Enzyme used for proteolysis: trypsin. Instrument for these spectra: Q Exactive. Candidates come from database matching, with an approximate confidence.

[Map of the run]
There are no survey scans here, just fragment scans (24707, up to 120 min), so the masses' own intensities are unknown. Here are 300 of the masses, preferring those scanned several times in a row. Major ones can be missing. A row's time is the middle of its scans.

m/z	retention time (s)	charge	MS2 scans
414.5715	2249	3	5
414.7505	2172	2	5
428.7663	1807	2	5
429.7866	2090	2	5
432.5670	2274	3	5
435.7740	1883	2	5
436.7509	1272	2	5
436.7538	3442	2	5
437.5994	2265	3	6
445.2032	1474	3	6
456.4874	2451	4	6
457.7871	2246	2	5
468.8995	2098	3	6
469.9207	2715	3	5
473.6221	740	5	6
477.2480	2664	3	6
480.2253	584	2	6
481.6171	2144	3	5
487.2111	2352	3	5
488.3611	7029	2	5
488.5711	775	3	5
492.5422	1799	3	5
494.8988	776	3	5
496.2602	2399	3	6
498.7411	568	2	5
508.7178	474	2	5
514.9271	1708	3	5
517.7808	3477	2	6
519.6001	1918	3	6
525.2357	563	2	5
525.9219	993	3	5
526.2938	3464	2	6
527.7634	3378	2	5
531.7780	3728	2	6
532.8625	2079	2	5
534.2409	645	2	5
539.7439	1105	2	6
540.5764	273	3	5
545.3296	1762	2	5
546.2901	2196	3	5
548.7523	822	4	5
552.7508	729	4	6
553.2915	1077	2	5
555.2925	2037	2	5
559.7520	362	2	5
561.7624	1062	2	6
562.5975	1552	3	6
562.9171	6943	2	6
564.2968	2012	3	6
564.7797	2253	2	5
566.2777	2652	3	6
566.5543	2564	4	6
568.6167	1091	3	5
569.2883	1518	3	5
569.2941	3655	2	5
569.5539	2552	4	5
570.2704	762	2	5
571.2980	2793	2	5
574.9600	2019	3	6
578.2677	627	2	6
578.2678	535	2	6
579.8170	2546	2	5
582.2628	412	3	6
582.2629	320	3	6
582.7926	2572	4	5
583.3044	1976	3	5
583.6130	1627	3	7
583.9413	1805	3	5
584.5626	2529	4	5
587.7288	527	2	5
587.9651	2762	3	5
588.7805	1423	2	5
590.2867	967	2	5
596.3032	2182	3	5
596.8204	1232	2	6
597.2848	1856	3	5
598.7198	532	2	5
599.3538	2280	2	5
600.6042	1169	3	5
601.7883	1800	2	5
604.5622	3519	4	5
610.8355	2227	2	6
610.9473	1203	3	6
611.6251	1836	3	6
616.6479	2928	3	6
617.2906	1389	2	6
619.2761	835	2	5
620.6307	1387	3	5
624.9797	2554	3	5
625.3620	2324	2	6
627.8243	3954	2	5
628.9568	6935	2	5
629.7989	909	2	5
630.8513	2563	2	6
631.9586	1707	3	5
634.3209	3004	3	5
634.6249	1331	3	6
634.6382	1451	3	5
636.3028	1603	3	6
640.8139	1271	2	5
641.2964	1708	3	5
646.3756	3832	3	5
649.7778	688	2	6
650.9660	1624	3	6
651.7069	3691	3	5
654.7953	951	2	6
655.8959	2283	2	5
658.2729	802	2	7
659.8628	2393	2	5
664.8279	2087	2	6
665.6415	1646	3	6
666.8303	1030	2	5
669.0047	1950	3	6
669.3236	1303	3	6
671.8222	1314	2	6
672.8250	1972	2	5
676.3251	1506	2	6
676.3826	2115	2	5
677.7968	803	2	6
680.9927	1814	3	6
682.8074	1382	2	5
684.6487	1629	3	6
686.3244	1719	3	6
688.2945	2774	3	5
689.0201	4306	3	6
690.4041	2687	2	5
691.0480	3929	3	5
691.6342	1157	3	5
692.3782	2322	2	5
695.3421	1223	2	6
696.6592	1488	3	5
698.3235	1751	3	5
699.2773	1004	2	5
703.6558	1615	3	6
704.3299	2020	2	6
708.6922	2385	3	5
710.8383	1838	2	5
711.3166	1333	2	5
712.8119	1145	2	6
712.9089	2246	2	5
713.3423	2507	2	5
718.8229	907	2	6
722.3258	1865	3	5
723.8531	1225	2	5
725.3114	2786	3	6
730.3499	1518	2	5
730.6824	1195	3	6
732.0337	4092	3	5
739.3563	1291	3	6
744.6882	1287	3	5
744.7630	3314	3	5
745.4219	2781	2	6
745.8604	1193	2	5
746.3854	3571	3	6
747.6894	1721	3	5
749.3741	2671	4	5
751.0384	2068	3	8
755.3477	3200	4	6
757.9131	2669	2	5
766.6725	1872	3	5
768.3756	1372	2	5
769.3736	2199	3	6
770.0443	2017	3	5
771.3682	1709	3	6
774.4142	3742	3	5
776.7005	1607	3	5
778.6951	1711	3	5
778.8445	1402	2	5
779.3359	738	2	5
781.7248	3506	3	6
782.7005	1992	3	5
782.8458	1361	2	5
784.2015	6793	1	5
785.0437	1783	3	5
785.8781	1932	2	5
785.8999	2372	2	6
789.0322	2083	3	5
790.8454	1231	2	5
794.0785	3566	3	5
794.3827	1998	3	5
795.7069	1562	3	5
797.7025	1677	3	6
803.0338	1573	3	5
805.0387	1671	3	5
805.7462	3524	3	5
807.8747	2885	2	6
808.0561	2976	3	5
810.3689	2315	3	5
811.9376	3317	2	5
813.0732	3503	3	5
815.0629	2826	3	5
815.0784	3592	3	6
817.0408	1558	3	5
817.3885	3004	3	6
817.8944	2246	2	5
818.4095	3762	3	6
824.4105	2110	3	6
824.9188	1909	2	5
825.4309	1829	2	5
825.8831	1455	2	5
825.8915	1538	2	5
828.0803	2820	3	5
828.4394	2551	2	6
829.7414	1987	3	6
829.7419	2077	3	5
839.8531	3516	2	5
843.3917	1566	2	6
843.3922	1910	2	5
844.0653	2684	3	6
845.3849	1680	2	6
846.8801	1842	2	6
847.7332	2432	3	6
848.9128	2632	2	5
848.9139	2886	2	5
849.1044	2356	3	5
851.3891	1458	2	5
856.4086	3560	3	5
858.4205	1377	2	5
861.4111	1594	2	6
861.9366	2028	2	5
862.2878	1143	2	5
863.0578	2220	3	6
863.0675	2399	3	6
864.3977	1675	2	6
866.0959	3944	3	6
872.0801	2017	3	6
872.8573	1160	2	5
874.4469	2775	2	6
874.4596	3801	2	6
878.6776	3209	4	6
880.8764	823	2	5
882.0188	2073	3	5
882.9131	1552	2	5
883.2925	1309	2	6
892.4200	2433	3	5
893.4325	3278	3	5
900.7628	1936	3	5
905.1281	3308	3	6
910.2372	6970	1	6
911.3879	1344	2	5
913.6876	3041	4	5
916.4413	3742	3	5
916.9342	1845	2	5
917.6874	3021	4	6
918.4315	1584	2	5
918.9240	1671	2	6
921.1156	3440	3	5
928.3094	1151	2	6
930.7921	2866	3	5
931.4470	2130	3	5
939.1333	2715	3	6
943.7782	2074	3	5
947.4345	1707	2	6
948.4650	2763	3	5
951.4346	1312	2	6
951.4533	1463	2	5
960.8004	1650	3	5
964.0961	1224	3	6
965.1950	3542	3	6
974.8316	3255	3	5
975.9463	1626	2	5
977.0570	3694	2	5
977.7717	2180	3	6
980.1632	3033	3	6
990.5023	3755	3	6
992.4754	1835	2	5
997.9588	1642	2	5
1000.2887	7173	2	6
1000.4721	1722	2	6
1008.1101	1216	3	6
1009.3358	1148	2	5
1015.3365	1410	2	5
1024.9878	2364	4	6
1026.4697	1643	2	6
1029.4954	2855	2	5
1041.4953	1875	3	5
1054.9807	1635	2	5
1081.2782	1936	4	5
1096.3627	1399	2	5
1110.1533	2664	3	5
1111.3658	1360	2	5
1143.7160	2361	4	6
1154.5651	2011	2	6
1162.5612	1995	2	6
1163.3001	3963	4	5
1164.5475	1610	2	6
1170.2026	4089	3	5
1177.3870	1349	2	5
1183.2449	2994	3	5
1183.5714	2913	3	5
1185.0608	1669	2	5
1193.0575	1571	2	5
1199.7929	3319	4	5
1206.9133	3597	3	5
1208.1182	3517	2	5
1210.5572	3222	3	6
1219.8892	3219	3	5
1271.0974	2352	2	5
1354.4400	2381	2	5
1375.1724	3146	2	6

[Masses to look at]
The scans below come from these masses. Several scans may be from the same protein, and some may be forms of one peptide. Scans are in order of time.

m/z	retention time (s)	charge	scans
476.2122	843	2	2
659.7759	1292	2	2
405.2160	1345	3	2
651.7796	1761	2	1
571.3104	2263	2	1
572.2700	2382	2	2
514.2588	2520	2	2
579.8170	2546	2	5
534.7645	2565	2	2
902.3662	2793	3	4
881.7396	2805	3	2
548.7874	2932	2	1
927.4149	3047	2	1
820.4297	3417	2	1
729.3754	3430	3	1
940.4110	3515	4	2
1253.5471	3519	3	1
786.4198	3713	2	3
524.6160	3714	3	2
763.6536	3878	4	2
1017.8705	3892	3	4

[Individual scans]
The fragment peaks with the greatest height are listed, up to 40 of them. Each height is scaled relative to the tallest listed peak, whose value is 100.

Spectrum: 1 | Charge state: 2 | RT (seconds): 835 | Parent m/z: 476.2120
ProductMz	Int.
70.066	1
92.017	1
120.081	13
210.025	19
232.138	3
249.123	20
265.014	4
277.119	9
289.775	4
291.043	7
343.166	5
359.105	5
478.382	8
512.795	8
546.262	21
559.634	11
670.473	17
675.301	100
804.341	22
Interpreted peaks: imm. F = 120.081 | y2 = 232.138 | a2 = 249.123 | b2 = 277.119 | y3-H2O = 343.166 | y5 = 546.262 | y6 = 675.301 | y7 = 804.341
Sequences that fit:
  FEEANEGR (99%)

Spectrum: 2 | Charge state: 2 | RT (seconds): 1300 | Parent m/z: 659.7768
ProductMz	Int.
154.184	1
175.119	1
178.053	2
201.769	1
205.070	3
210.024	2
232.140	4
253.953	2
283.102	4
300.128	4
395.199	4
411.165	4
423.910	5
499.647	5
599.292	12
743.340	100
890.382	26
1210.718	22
Interpreted peaks: y1 = 175.119 | y2 = 232.140 | b3-H2O = 283.102 | int GNQ = 300.128 | y3 = 395.199 | b4-H2O = 411.165 | y5 = 599.292 | y7 = 743.340 | y8 = 890.382
Sequences that fit:
  EGNQM[+15.9949]GSGFYGR (99%)

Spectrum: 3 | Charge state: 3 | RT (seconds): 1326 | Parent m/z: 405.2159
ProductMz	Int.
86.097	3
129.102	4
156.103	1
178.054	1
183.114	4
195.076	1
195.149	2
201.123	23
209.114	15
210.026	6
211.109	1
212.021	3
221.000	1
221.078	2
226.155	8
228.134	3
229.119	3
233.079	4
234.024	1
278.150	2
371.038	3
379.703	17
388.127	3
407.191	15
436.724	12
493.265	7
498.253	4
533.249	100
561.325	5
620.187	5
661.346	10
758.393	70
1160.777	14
Interpreted peaks: imm. L/I = 86.097 | a2 = 201.123 | b2-H2O = 211.109 | int PK = 226.155 | int IN = 228.134 | b2 = 229.119 | y6(2+) = 379.703 | y7(2+) = 436.724 | y8(2+) = 493.265 | y4 = 533.249 | y5 = 661.346 | y6 = 758.393
Sequences that fit:
  DIINPKPC[+57.0215]TR (99%)

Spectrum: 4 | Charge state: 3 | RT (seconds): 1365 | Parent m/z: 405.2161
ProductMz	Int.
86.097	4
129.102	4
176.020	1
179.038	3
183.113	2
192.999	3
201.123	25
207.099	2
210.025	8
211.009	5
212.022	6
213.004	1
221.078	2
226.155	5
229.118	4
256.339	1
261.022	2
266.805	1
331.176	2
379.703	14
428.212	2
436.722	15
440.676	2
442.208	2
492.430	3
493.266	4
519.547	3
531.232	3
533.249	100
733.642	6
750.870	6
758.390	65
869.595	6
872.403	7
Same precursor as scan 3. The peaks in common include that scan's b2, y4, y6, y6(2+), y7(2+) and y8(2+).
Interpreted peaks: imm. L/I = 86.097 | a2 = 201.123 | int PK = 226.155 | b2 = 229.118 | y5(2+) = 331.176 | y6(2+) = 379.703 | y7-NH3(2+) = 428.212 | y7(2+) = 436.722 | y8(2+) = 493.266 | y4 = 533.249 | y6 = 758.390
Sequences that fit:
  DIINPKPC[+57.0215]TR (99%)

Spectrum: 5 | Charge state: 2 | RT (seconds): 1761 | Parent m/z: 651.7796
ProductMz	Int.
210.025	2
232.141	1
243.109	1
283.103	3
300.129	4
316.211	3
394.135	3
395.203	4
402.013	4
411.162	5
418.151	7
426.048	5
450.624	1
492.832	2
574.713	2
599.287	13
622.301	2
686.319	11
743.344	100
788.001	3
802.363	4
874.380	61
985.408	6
Against scan 2, this peptide measures about 15.99 Da lighter. Recurring here: scan 2's y2, y3, y5 and y7. Shifted by that mass: that scan's y8 to 874.380.
Interpreted peaks: y2 = 232.141 | int NQ = 243.109 | b3-H2O = 283.103 | int GNQ = 300.129 | y3 = 395.203 | b4-H2O = 411.162 | y5 = 599.287 | y6 = 686.319 | y7 = 743.344 | y8 = 874.380 | y9-NH3 = 985.408
Sequences that fit:
  EGNQMGSGFYGR (99%)

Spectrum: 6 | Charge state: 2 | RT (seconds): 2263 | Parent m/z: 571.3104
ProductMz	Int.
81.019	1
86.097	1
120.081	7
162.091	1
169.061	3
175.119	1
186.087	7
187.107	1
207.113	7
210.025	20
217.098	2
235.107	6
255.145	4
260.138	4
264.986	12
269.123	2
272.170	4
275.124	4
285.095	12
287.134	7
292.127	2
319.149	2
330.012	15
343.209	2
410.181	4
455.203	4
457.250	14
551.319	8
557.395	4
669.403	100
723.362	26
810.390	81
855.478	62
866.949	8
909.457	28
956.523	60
Interpreted peaks: imm. L/I = 86.097 | b2-NH3 = 169.061 | y1 = 175.119 | b2 = 186.087 | y2-NH3 = 255.145 | b3-H2O = 269.123 | y2 = 272.170 | b3 = 287.134 | y3 = 343.209 | b4-H2O = 455.203 | y4 = 457.250 | y6 = 669.403 | y7 = 855.478 | y8 = 956.523
Sequences that fit:
  GQTWVINAPR (99%)

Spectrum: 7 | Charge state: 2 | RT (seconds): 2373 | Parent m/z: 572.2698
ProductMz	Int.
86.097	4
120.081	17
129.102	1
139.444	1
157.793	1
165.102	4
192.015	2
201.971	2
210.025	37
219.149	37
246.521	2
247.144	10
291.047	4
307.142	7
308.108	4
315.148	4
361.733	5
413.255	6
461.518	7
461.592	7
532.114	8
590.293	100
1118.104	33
Interpreted peaks: imm. F = 120.081 | y1-H2O = 129.102 | a2 = 219.149 | b2 = 247.144 | y2 = 307.142 | int FC[+57.0215] = 308.108 | y5 = 590.293
Sequences that fit:
  FVFC[+57.0215]PSVC[+57.0215]K (85%)
  other (15%)

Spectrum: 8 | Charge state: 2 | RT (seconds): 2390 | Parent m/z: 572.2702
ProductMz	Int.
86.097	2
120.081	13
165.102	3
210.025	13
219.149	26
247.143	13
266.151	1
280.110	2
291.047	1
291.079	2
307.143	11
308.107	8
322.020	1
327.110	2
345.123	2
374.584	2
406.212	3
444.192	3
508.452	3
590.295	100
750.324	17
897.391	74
The same precursor as scan 7 and at about the same time. Recurring here: scan 7's b2, y2 and y5.
Interpreted peaks: imm. F = 120.081 | a2 = 219.149 | b2 = 247.143 | int FC[+57.0215]-CO = 280.110 | y2 = 307.143 | int FC[+57.0215] = 308.107 | int C[+57.0215]PS-H2O = 327.110 | int C[+57.0215]PS = 345.123 | y3 = 406.212 | int C[+57.0215]PSV = 444.192 | y5 = 590.295 | y6 = 750.324 | y7 = 897.391
Sequences that fit:
  FVFC[+57.0215]PSVC[+57.0215]K (99%)

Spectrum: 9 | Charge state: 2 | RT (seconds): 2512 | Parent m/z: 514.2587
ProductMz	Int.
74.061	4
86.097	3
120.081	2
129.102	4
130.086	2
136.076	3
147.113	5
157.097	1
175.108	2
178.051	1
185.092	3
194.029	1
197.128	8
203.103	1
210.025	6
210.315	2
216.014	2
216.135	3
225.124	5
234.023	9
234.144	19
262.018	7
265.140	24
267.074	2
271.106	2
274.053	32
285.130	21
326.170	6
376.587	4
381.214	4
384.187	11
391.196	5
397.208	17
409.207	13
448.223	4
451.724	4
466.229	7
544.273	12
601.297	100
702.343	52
Interpreted peaks: imm. T = 74.061 | imm. L/I = 86.097 | imm. F = 120.081 | y1-H2O = 129.102 | y1-NH3 = 130.086 | imm. Y = 136.076 | y1 = 147.113 | b3 = 326.170 | y3 = 397.208 | b4-H2O = 409.207 | y5 = 601.297 | y6 = 702.343
Sequences that fit:
  LPDTFGSYK (80%)
  other (20%)

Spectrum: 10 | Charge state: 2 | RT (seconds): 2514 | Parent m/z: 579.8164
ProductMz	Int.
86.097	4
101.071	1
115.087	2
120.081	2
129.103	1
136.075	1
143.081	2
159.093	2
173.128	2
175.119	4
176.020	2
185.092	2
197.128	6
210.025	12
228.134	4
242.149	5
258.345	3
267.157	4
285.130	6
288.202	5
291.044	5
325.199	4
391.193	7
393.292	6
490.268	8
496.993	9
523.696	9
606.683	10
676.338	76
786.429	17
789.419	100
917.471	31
Interpreted peaks: imm. L/I = 86.097 | imm. Q = 101.071 | a2 = 115.087 | b2 = 143.081 | imm. W = 159.093 | y1 = 175.119 | int VQ = 228.134 | b3 = 242.149 | y3 = 391.193 | y4 = 490.268 | y5 = 676.338 | y6 = 789.419 | y7 = 917.471
Sequences that fit:
  AAVQLWVSER (99%)

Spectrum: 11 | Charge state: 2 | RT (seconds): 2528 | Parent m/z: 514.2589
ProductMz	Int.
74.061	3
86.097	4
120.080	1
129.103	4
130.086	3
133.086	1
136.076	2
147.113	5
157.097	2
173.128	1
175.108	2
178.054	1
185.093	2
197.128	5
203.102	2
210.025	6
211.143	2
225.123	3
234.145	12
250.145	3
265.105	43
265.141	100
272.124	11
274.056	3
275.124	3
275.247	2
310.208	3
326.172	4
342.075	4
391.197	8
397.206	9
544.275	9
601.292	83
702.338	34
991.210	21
Interpreted peaks: imm. T = 74.061 | imm. L/I = 86.097 | imm. F = 120.080 | y1-H2O = 129.103 | y1-NH3 = 130.086 | imm. Y = 136.076 | y1 = 147.113 | b2 = 211.143 | b3 = 326.172 | y3 = 397.206 | y5 = 601.292 | y6 = 702.338
Sequences that fit:
  LPDTFGSYK (95%)

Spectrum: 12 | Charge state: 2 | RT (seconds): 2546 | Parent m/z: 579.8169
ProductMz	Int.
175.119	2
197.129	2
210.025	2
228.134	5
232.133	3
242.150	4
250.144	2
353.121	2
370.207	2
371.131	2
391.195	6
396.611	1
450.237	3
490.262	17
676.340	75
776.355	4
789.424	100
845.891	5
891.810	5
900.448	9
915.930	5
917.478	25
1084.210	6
Same precursor as scan 10. Shared peaks include that scan's b3, y1, y3, y4, y5, y6 and y7.
Interpreted peaks: y1 = 175.119 | int VQ = 228.134 | b3 = 242.150 | b4 = 370.207 | y3 = 391.195 | y7-H2O(2+) = 450.237 | y4 = 490.262 | y5 = 676.340 | y6 = 789.424 | y7-NH3 = 900.448 | y7 = 917.478
Sequences that fit:
  AAVQLWVSER (99%)

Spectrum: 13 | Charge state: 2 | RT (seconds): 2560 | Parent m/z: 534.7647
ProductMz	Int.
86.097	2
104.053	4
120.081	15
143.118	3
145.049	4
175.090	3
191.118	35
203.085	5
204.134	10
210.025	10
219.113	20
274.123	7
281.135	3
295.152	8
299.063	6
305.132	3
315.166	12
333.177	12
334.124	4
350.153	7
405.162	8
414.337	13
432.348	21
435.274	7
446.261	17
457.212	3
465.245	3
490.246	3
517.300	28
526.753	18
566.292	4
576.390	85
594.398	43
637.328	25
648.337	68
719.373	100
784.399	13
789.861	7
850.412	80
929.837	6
Interpreted peaks: imm. L/I = 86.097 | imm. M = 104.053 | imm. F = 120.081 | int MA-CO = 175.090 | a2 = 191.118 | int MA = 203.085 | y2 = 204.134 | b2 = 219.113 | int AMA = 274.123 | y3-H2O = 315.166 | y3 = 333.177 | int MAM = 334.124 | b3 = 350.153 | int MAMA = 405.162 | y4 = 446.261 | y5 = 517.300 | y6 = 648.337 | y7 = 719.373 | y8 = 850.412
Sequences that fit:
  AFMAMAIEGK (99%)
Further peaks fit a co-eluting peptide: AVIFATGGFGK (2+, m/z 534.30): y5 = 465.245 | y6 = 566.292 | y7 = 637.328 | y8 = 784.399

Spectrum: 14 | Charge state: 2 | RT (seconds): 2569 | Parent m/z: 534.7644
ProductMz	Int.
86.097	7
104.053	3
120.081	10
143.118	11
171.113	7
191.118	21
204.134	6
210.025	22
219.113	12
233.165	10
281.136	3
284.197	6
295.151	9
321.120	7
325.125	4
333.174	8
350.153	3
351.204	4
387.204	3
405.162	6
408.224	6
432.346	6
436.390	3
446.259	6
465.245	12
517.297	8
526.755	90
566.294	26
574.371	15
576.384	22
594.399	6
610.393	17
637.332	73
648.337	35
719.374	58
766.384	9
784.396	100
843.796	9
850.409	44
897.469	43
Same precursor as scan 13 and at about the same time. The peaks in common include scan 13's b3, y2, y3, y4, y5, y6, y7 and y8.
Interpreted peaks: imm. L/I = 86.097 | imm. M = 104.053 | imm. F = 120.081 | a2 = 191.118 | y2 = 204.134 | b2 = 219.113 | y3 = 333.174 | b3 = 350.153 | int AMAI = 387.204 | int MAMA = 405.162 | y4 = 446.259 | y5 = 517.297 | y6 = 648.337 | y7 = 719.374 | y8 = 850.409
Sequences that fit:
  AFMAMAIEGK (99%)
Further peaks fit a co-eluting peptide: AVIFATGGFGK (2+, m/z 534.30): b2 = 171.113 | b3 = 284.197 | y3 = 351.204 | y4 = 408.224 | y5 = 465.245 | y6 = 566.294 | y7 = 637.332 | y8 = 784.396

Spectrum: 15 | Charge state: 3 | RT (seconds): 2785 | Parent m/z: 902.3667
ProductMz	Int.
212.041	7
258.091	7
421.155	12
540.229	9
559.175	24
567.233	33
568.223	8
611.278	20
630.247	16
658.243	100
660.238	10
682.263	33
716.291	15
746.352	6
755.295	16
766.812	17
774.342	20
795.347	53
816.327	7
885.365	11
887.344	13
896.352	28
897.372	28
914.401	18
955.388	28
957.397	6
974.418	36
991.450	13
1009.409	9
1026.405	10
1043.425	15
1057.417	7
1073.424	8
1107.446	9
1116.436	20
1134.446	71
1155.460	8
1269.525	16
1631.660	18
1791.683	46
Interpreted peaks: int PC[+57.0215]Y = 421.155 | b4 = 559.175 | int PC[+57.0215]YF = 568.223 | a5 = 630.247 | b5 = 658.243 | int PC[+57.0215]YFN = 682.263 | b13(2+) = 716.291 | b6 = 755.295 | int PC[+57.0215]YFNL = 795.347 | b15(2+) = 816.327 | b16-H2O(2+) = 887.344 | b16(2+) = 896.352 | y7-NH3 = 897.372 | y7 = 914.401 | y8-NH3 = 1057.417 | b15 = 1631.660 | b16 = 1791.683
Sequences that fit:
  TC[+57.0215]HC[+57.0215]VPPGTSGNYEAC[+57.0215]PC[+57.0215]YFNLT (90%)

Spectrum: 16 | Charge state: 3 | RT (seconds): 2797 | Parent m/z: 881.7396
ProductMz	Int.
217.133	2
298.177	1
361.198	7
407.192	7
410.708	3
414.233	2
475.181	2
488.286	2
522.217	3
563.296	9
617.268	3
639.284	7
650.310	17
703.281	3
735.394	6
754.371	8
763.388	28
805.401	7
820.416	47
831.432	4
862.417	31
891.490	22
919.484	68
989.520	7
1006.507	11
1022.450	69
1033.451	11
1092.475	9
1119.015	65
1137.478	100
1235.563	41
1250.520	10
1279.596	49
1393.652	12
Interpreted peaks: y4 = 407.192 | b7(2+) = 410.708 | y5 = 563.296 | y11-NH3(2+) = 617.268 | b5 = 650.310 | a6 = 735.394 | b6 = 763.388 | y7 = 805.401 | b7 = 820.416 | y8 = 862.417 | a8 = 891.490 | b8 = 919.484 | b9 = 1006.507 | y9 = 1022.450 | b20(2+) = 1119.015 | y10 = 1137.478 | b12 = 1279.596 | b13 = 1393.652
Sequences that fit:
  RYC[+57.0215]GILGVSTGDNLDC[+57.0215]GNQRPFGS (99%)

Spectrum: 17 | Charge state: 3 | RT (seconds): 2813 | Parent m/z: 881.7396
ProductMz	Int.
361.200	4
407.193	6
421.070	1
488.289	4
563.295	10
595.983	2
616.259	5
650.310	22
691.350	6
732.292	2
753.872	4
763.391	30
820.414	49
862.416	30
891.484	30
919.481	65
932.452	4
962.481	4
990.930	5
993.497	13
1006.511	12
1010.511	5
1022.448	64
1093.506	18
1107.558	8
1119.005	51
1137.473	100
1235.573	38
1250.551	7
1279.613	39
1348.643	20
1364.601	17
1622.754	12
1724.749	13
The same precursor as scan 16 and at about the same time. Shared peaks include that scan's b9, b12, b20(2+), y4, y5, y8, y9 and y10.
Interpreted peaks: y4 = 407.193 | y5 = 563.295 | b5 = 650.310 | y6 = 691.350 | b14(2+) = 753.872 | b6 = 763.391 | b7 = 820.414 | y8 = 862.416 | a8 = 891.484 | b8 = 919.481 | b9 = 1006.511 | y9 = 1022.448 | b10 = 1107.558 | b20(2+) = 1119.005 | y10 = 1137.473 | y11 = 1250.551 | b12 = 1279.613 | y12 = 1364.601
Sequences that fit:
  RYC[+57.0215]GILGVSTGDNLDC[+57.0215]GNQRPFGS (99%)

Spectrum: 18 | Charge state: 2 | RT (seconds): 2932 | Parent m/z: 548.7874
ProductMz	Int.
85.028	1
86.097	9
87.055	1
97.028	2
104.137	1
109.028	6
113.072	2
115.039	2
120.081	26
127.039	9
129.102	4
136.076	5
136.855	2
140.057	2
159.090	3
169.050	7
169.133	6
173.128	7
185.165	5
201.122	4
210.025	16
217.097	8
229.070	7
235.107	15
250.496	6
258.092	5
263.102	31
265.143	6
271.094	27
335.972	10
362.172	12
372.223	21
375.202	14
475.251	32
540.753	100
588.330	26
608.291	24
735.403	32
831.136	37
Interpreted peaks: imm. L/I = 86.097 | imm. N = 87.055 | imm. F = 120.081 | y1-H2O = 129.102 | a2 = 235.107 | b2 = 263.102 | b3 = 362.172 | int FLN = 375.202 | y4 = 475.251 | y5 = 588.330 | y6 = 735.403
Sequences that fit:
  FDVFLNVDK (98%)

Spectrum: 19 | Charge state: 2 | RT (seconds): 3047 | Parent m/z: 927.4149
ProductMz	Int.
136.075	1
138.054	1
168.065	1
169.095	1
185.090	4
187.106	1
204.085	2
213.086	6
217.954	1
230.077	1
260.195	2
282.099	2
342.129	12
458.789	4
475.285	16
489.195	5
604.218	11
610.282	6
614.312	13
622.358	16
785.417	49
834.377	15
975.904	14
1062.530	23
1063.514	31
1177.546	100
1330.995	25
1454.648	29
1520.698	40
Interpreted peaks: imm. Y = 136.075 | int PD-CO = 185.090 | int PD = 213.086 | int DN = 230.077 | y2 = 260.195 | int PDE = 342.129 | y4 = 475.285 | int PDEF = 489.195 | int PDEFD = 604.218 | y5 = 622.358 | y6 = 785.417 | y8 = 1062.530 | y9 = 1177.546
Sequences that fit:
  STPDEFDNYYFTNLK (90%)

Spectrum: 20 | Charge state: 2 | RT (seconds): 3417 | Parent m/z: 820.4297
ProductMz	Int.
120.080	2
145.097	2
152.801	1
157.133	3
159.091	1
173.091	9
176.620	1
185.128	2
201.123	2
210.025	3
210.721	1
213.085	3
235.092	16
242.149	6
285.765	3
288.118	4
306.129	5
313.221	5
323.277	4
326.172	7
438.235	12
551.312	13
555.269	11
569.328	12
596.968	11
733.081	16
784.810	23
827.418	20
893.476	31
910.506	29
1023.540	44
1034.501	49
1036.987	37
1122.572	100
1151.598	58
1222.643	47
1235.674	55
Interpreted peaks: int AT-CO = 145.097 | a2 = 157.133 | int AT = 173.091 | b2 = 185.128 | int PD = 213.085 | y2 = 235.092 | b3 = 242.149 | y3-H2O = 288.118 | y3 = 306.129 | int PDL = 326.172 | b5-H2O = 438.235 | b6-H2O = 551.312 | b6 = 569.328 | b9-NH3 = 893.476 | b9 = 910.506 | b11 = 1122.572 | b12 = 1235.674
Sequences that fit:
  AIGVDLLNNPDLVATD (99%)

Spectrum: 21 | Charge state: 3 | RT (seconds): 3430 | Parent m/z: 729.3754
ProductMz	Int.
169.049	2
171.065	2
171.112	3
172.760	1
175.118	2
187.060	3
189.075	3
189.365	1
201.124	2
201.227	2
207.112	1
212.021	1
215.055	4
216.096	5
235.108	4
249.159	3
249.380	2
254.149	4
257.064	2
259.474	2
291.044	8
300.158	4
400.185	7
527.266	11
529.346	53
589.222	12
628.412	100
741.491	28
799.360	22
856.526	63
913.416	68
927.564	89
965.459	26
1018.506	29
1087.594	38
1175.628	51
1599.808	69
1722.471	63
Interpreted peaks: b2 = 171.112 | y1 = 175.118 | int PGV = 254.149 | b3 = 300.158 | y5 = 529.346 | y6 = 628.412 | y7 = 741.491 | y8 = 856.526 | b9 = 913.416 | y9 = 927.564 | y10 = 1087.594
Sequences that fit:
  AVEAEC[+57.0215]PGVVSC[+57.0215]ADIVALVAR (90%)

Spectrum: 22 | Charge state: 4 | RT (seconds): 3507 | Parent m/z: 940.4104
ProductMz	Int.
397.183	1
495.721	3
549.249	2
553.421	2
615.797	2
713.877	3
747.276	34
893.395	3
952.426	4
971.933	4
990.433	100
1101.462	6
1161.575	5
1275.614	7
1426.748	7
Interpreted peaks: int PGGAN = 397.183 | y9(2+) = 495.721 | y8 = 893.395 | y9 = 990.433 | y10-NH3 = 1101.462
Sequences that fit:
  NNAEDTALQSALDWAC[+57.0215]GPGGANC[+57.0215]GPIQPGGPC[+57.0215]YDPK (60%)
  other (40%)

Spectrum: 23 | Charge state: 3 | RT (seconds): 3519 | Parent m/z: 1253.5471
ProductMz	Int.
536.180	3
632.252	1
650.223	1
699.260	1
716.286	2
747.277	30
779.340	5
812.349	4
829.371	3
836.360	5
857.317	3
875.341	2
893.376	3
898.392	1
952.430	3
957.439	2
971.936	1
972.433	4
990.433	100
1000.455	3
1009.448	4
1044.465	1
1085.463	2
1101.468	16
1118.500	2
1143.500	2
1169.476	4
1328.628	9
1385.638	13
Interpreted peaks: int PC[+57.0215]YD = 536.180 | int PGGPC[+57.0215]Y = 632.252 | b7-NH3 = 699.260 | b7 = 716.286 | y6 = 779.340 | b8-NH3 = 812.349 | b8 = 829.371 | y7 = 836.360 | y8 = 893.376 | b9 = 957.439 | y9-H2O = 972.433 | y9 = 990.433 | b10 = 1044.465 | y10-NH3 = 1101.468 | y10 = 1118.500 | y12 = 1328.628 | y13 = 1385.638
Sequences that fit:
  NNAEDTALQSALDWAC[+57.0215]GPGGANC[+57.0215]GPIQPGGPC[+57.0215]YDPK (90%)

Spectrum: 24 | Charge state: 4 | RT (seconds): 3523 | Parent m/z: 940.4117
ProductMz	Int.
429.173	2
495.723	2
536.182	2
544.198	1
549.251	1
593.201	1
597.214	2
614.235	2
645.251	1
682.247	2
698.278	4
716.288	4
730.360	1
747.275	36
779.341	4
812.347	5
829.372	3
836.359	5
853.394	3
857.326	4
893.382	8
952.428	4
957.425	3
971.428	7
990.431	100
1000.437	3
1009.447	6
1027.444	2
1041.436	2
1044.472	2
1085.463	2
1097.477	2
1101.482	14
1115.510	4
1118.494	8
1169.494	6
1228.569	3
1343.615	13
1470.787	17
The same neutral mass as scan 23, at another charge and at about the same time. The peaks in common include scan 23's b8, b9, b10, y6, y7, y8, y9 and y10.
Interpreted peaks: b4 = 429.173 | y9(2+) = 495.723 | int PC[+57.0215]YD = 536.182 | b5 = 544.198 | b6 = 645.251 | b7-H2O = 698.278 | b7 = 716.288 | y6 = 779.341 | b8-NH3 = 812.347 | b8 = 829.372 | y7 = 836.359 | y8 = 893.382 | b9 = 957.425 | y19(2+) = 971.428 | y9 = 990.431 | b10-NH3 = 1027.444 | b10 = 1044.472 | b11-H2O = 1097.477 | y10-NH3 = 1101.482 | b11 = 1115.510 | y10 = 1118.494 | b12 = 1228.569 | b13 = 1343.615
Sequences that fit:
  NNAEDTALQSALDWAC[+57.0215]GPGGANC[+57.0215]GPIQPGGPC[+57.0215]YDPK (90%)

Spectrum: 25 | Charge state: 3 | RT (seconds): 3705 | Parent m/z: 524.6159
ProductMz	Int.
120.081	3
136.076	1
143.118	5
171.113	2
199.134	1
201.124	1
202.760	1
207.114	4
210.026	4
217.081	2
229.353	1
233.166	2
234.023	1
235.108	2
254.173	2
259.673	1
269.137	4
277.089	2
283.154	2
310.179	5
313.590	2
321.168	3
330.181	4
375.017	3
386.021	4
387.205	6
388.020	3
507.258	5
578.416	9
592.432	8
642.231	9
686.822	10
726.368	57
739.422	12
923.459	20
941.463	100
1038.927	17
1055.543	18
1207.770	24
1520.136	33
Interpreted peaks: imm. F = 120.081 | imm. Y = 136.076 | a2 = 143.118 | b2 = 171.113 | int LS = 201.124 | int SF-CO = 207.114 | int SE = 217.081 | int SF = 235.108 | y2 = 310.179 | y6 = 726.368 | y8-H2O = 923.459 | y8 = 941.463
Sequences that fit:
  GLLSFISQSESLYK (85%)
  other (15%)

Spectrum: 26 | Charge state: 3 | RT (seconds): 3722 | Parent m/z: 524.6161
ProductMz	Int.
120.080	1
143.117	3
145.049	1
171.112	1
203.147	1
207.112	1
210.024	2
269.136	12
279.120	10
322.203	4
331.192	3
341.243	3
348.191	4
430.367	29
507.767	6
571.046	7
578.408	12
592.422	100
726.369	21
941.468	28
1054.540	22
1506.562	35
The same precursor as scan 25 and at about the same time. Recurring here: scan 25's b2, y6 and y8.
Interpreted peaks: imm. F = 120.080 | a2 = 143.117 | b2 = 171.112 | int LSF = 348.191 | y6 = 726.369 | y8 = 941.468 | y9 = 1054.540
Sequences that fit:
  GLLSFISQSESLYK (90%)

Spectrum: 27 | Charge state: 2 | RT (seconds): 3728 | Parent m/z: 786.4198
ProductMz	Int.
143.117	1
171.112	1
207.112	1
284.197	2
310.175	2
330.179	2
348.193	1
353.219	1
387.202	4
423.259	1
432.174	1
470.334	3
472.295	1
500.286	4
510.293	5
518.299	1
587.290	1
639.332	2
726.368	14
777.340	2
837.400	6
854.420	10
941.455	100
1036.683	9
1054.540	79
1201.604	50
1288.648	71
Same neutral mass as scan 25, in a different charge state and at about the same time. The peaks in common include that scan's b2, y2, y6 and y8.
Interpreted peaks: a2 = 143.117 | b2 = 171.112 | b3 = 284.197 | y2 = 310.175 | int LSF-H2O = 330.179 | int LSF = 348.193 | b4-H2O = 353.219 | y3 = 423.259 | int SQSE = 432.174 | b5-H2O = 500.286 | y4 = 510.293 | b5 = 518.299 | y5 = 639.332 | y6 = 726.368 | y7-NH3 = 837.400 | y7 = 854.420 | y8 = 941.455 | y9 = 1054.540 | y10 = 1201.604 | y11 = 1288.648
Sequences that fit:
  GLLSFISQSESLYK (99%)

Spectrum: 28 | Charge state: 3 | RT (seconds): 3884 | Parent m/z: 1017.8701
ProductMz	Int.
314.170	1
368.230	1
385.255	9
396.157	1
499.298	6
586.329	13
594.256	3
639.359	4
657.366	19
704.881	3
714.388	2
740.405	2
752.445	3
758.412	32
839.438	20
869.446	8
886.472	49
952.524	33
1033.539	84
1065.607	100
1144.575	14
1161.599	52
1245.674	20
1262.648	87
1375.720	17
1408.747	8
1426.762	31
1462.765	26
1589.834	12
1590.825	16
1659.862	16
Interpreted peaks: b3 = 314.170 | y3-NH3 = 368.230 | y3 = 385.255 | y4 = 499.298 | y5 = 586.329 | y6-H2O = 639.359 | y6 = 657.366 | b12-H2O(2+) = 704.881 | y7-H2O = 740.405 | y7 = 758.412 | b7 = 839.438 | y8-NH3 = 869.446 | y8 = 886.472 | b8 = 952.524 | y9 = 1033.539 | b9 = 1065.607 | y10-NH3 = 1144.575 | y10 = 1161.599 | y11 = 1262.648 | y12 = 1375.720 | b12-H2O = 1408.747 | b12 = 1426.762 | y13 = 1462.765 | b13 = 1589.834 | b13 iso1 = 1590.825
Sequences that fit:
  AELIQFHILPTYYSLTQFQTASNPLR (99%)

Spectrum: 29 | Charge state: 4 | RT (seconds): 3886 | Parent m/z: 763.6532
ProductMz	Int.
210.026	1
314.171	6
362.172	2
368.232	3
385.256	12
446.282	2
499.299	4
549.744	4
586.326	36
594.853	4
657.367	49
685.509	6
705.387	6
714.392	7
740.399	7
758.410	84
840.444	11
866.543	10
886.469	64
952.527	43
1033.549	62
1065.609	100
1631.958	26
Same neutral mass as scan 28, at another charge and at about the same time. The peaks in common include scan 28's b9, y3, y4, y5, y6, y7, y8 and y9.
Interpreted peaks: b3 = 314.171 | int PTY = 362.172 | y3-NH3 = 368.232 | y3 = 385.256 | y4 = 499.299 | y5 = 586.326 | y6 = 657.367 | b12-NH3(2+) = 705.387 | y7-H2O = 740.399 | y7 = 758.410 | y8 = 886.469 | b8 = 952.527 | y9 = 1033.549 | b9 = 1065.609
Sequences that fit:
  AELIQFHILPTYYSLTQFQTASNPLR (90%)

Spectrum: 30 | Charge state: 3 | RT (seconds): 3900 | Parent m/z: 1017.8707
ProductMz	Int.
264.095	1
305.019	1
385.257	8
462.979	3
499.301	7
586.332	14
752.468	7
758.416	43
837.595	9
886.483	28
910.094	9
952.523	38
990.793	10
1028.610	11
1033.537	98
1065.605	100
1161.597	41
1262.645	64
Same precursor as scan 28 and at about the same time. Recurring here: that scan's y3, y4, y5, y7, y8, y9, y10 and y11.
Interpreted peaks: y3 = 385.257 | y4 = 499.301 | y5 = 586.332 | y7 = 758.416 | y8 = 886.483 | b8 = 952.523 | y9 = 1033.537 | b9 = 1065.605 | y10 = 1161.597 | y11 = 1262.645
Sequences that fit:
  AELIQFHILPTYYSLTQFQTASNPLR (90%)

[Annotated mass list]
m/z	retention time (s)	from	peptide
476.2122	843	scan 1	FEEANEGR
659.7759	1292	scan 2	EGNQM[+15.9949]GSGFYGR
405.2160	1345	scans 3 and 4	DIINPKPC[+57.0215]TR
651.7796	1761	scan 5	EGNQMGSGFYGR
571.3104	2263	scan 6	GQTWVINAPR
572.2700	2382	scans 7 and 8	FVFC[+57.0215]PSVC[+57.0215]K
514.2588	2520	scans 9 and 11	LPDTFGSYK
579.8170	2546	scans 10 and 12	AAVQLWVSER
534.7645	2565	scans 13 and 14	AFMAMAIEGK
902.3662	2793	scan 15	TC[+57.0215]HC[+57.0215]VPPGTSGNYEAC[+57.0215]PC[+57.0215]YFNLT
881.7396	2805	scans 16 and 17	RYC[+57.0215]GILGVSTGDNLDC[+57.0215]GNQRPFGS
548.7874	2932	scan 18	FDVFLNVDK
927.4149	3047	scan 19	STPDEFDNYYFTNLK
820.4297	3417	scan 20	AIGVDLLNNPDLVATD
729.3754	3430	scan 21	AVEAEC[+57.0215]PGVVSC[+57.0215]ADIVALVAR
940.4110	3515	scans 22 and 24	NNAEDTALQSALDWAC[+57.0215]GPGGANC[+57.0215]GPIQPGGPC[+57.0215]YDPK
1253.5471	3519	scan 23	NNAEDTALQSALDWAC[+57.0215]GPGGANC[+57.0215]GPIQPGGPC[+57.0215]YDPK
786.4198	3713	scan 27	GLLSFISQSESLYK
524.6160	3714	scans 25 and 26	GLLSFISQSESLYK
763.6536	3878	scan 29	AELIQFHILPTYYSLTQFQTASNPLR
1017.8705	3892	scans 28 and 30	AELIQFHILPTYYSLTQFQTASNPLR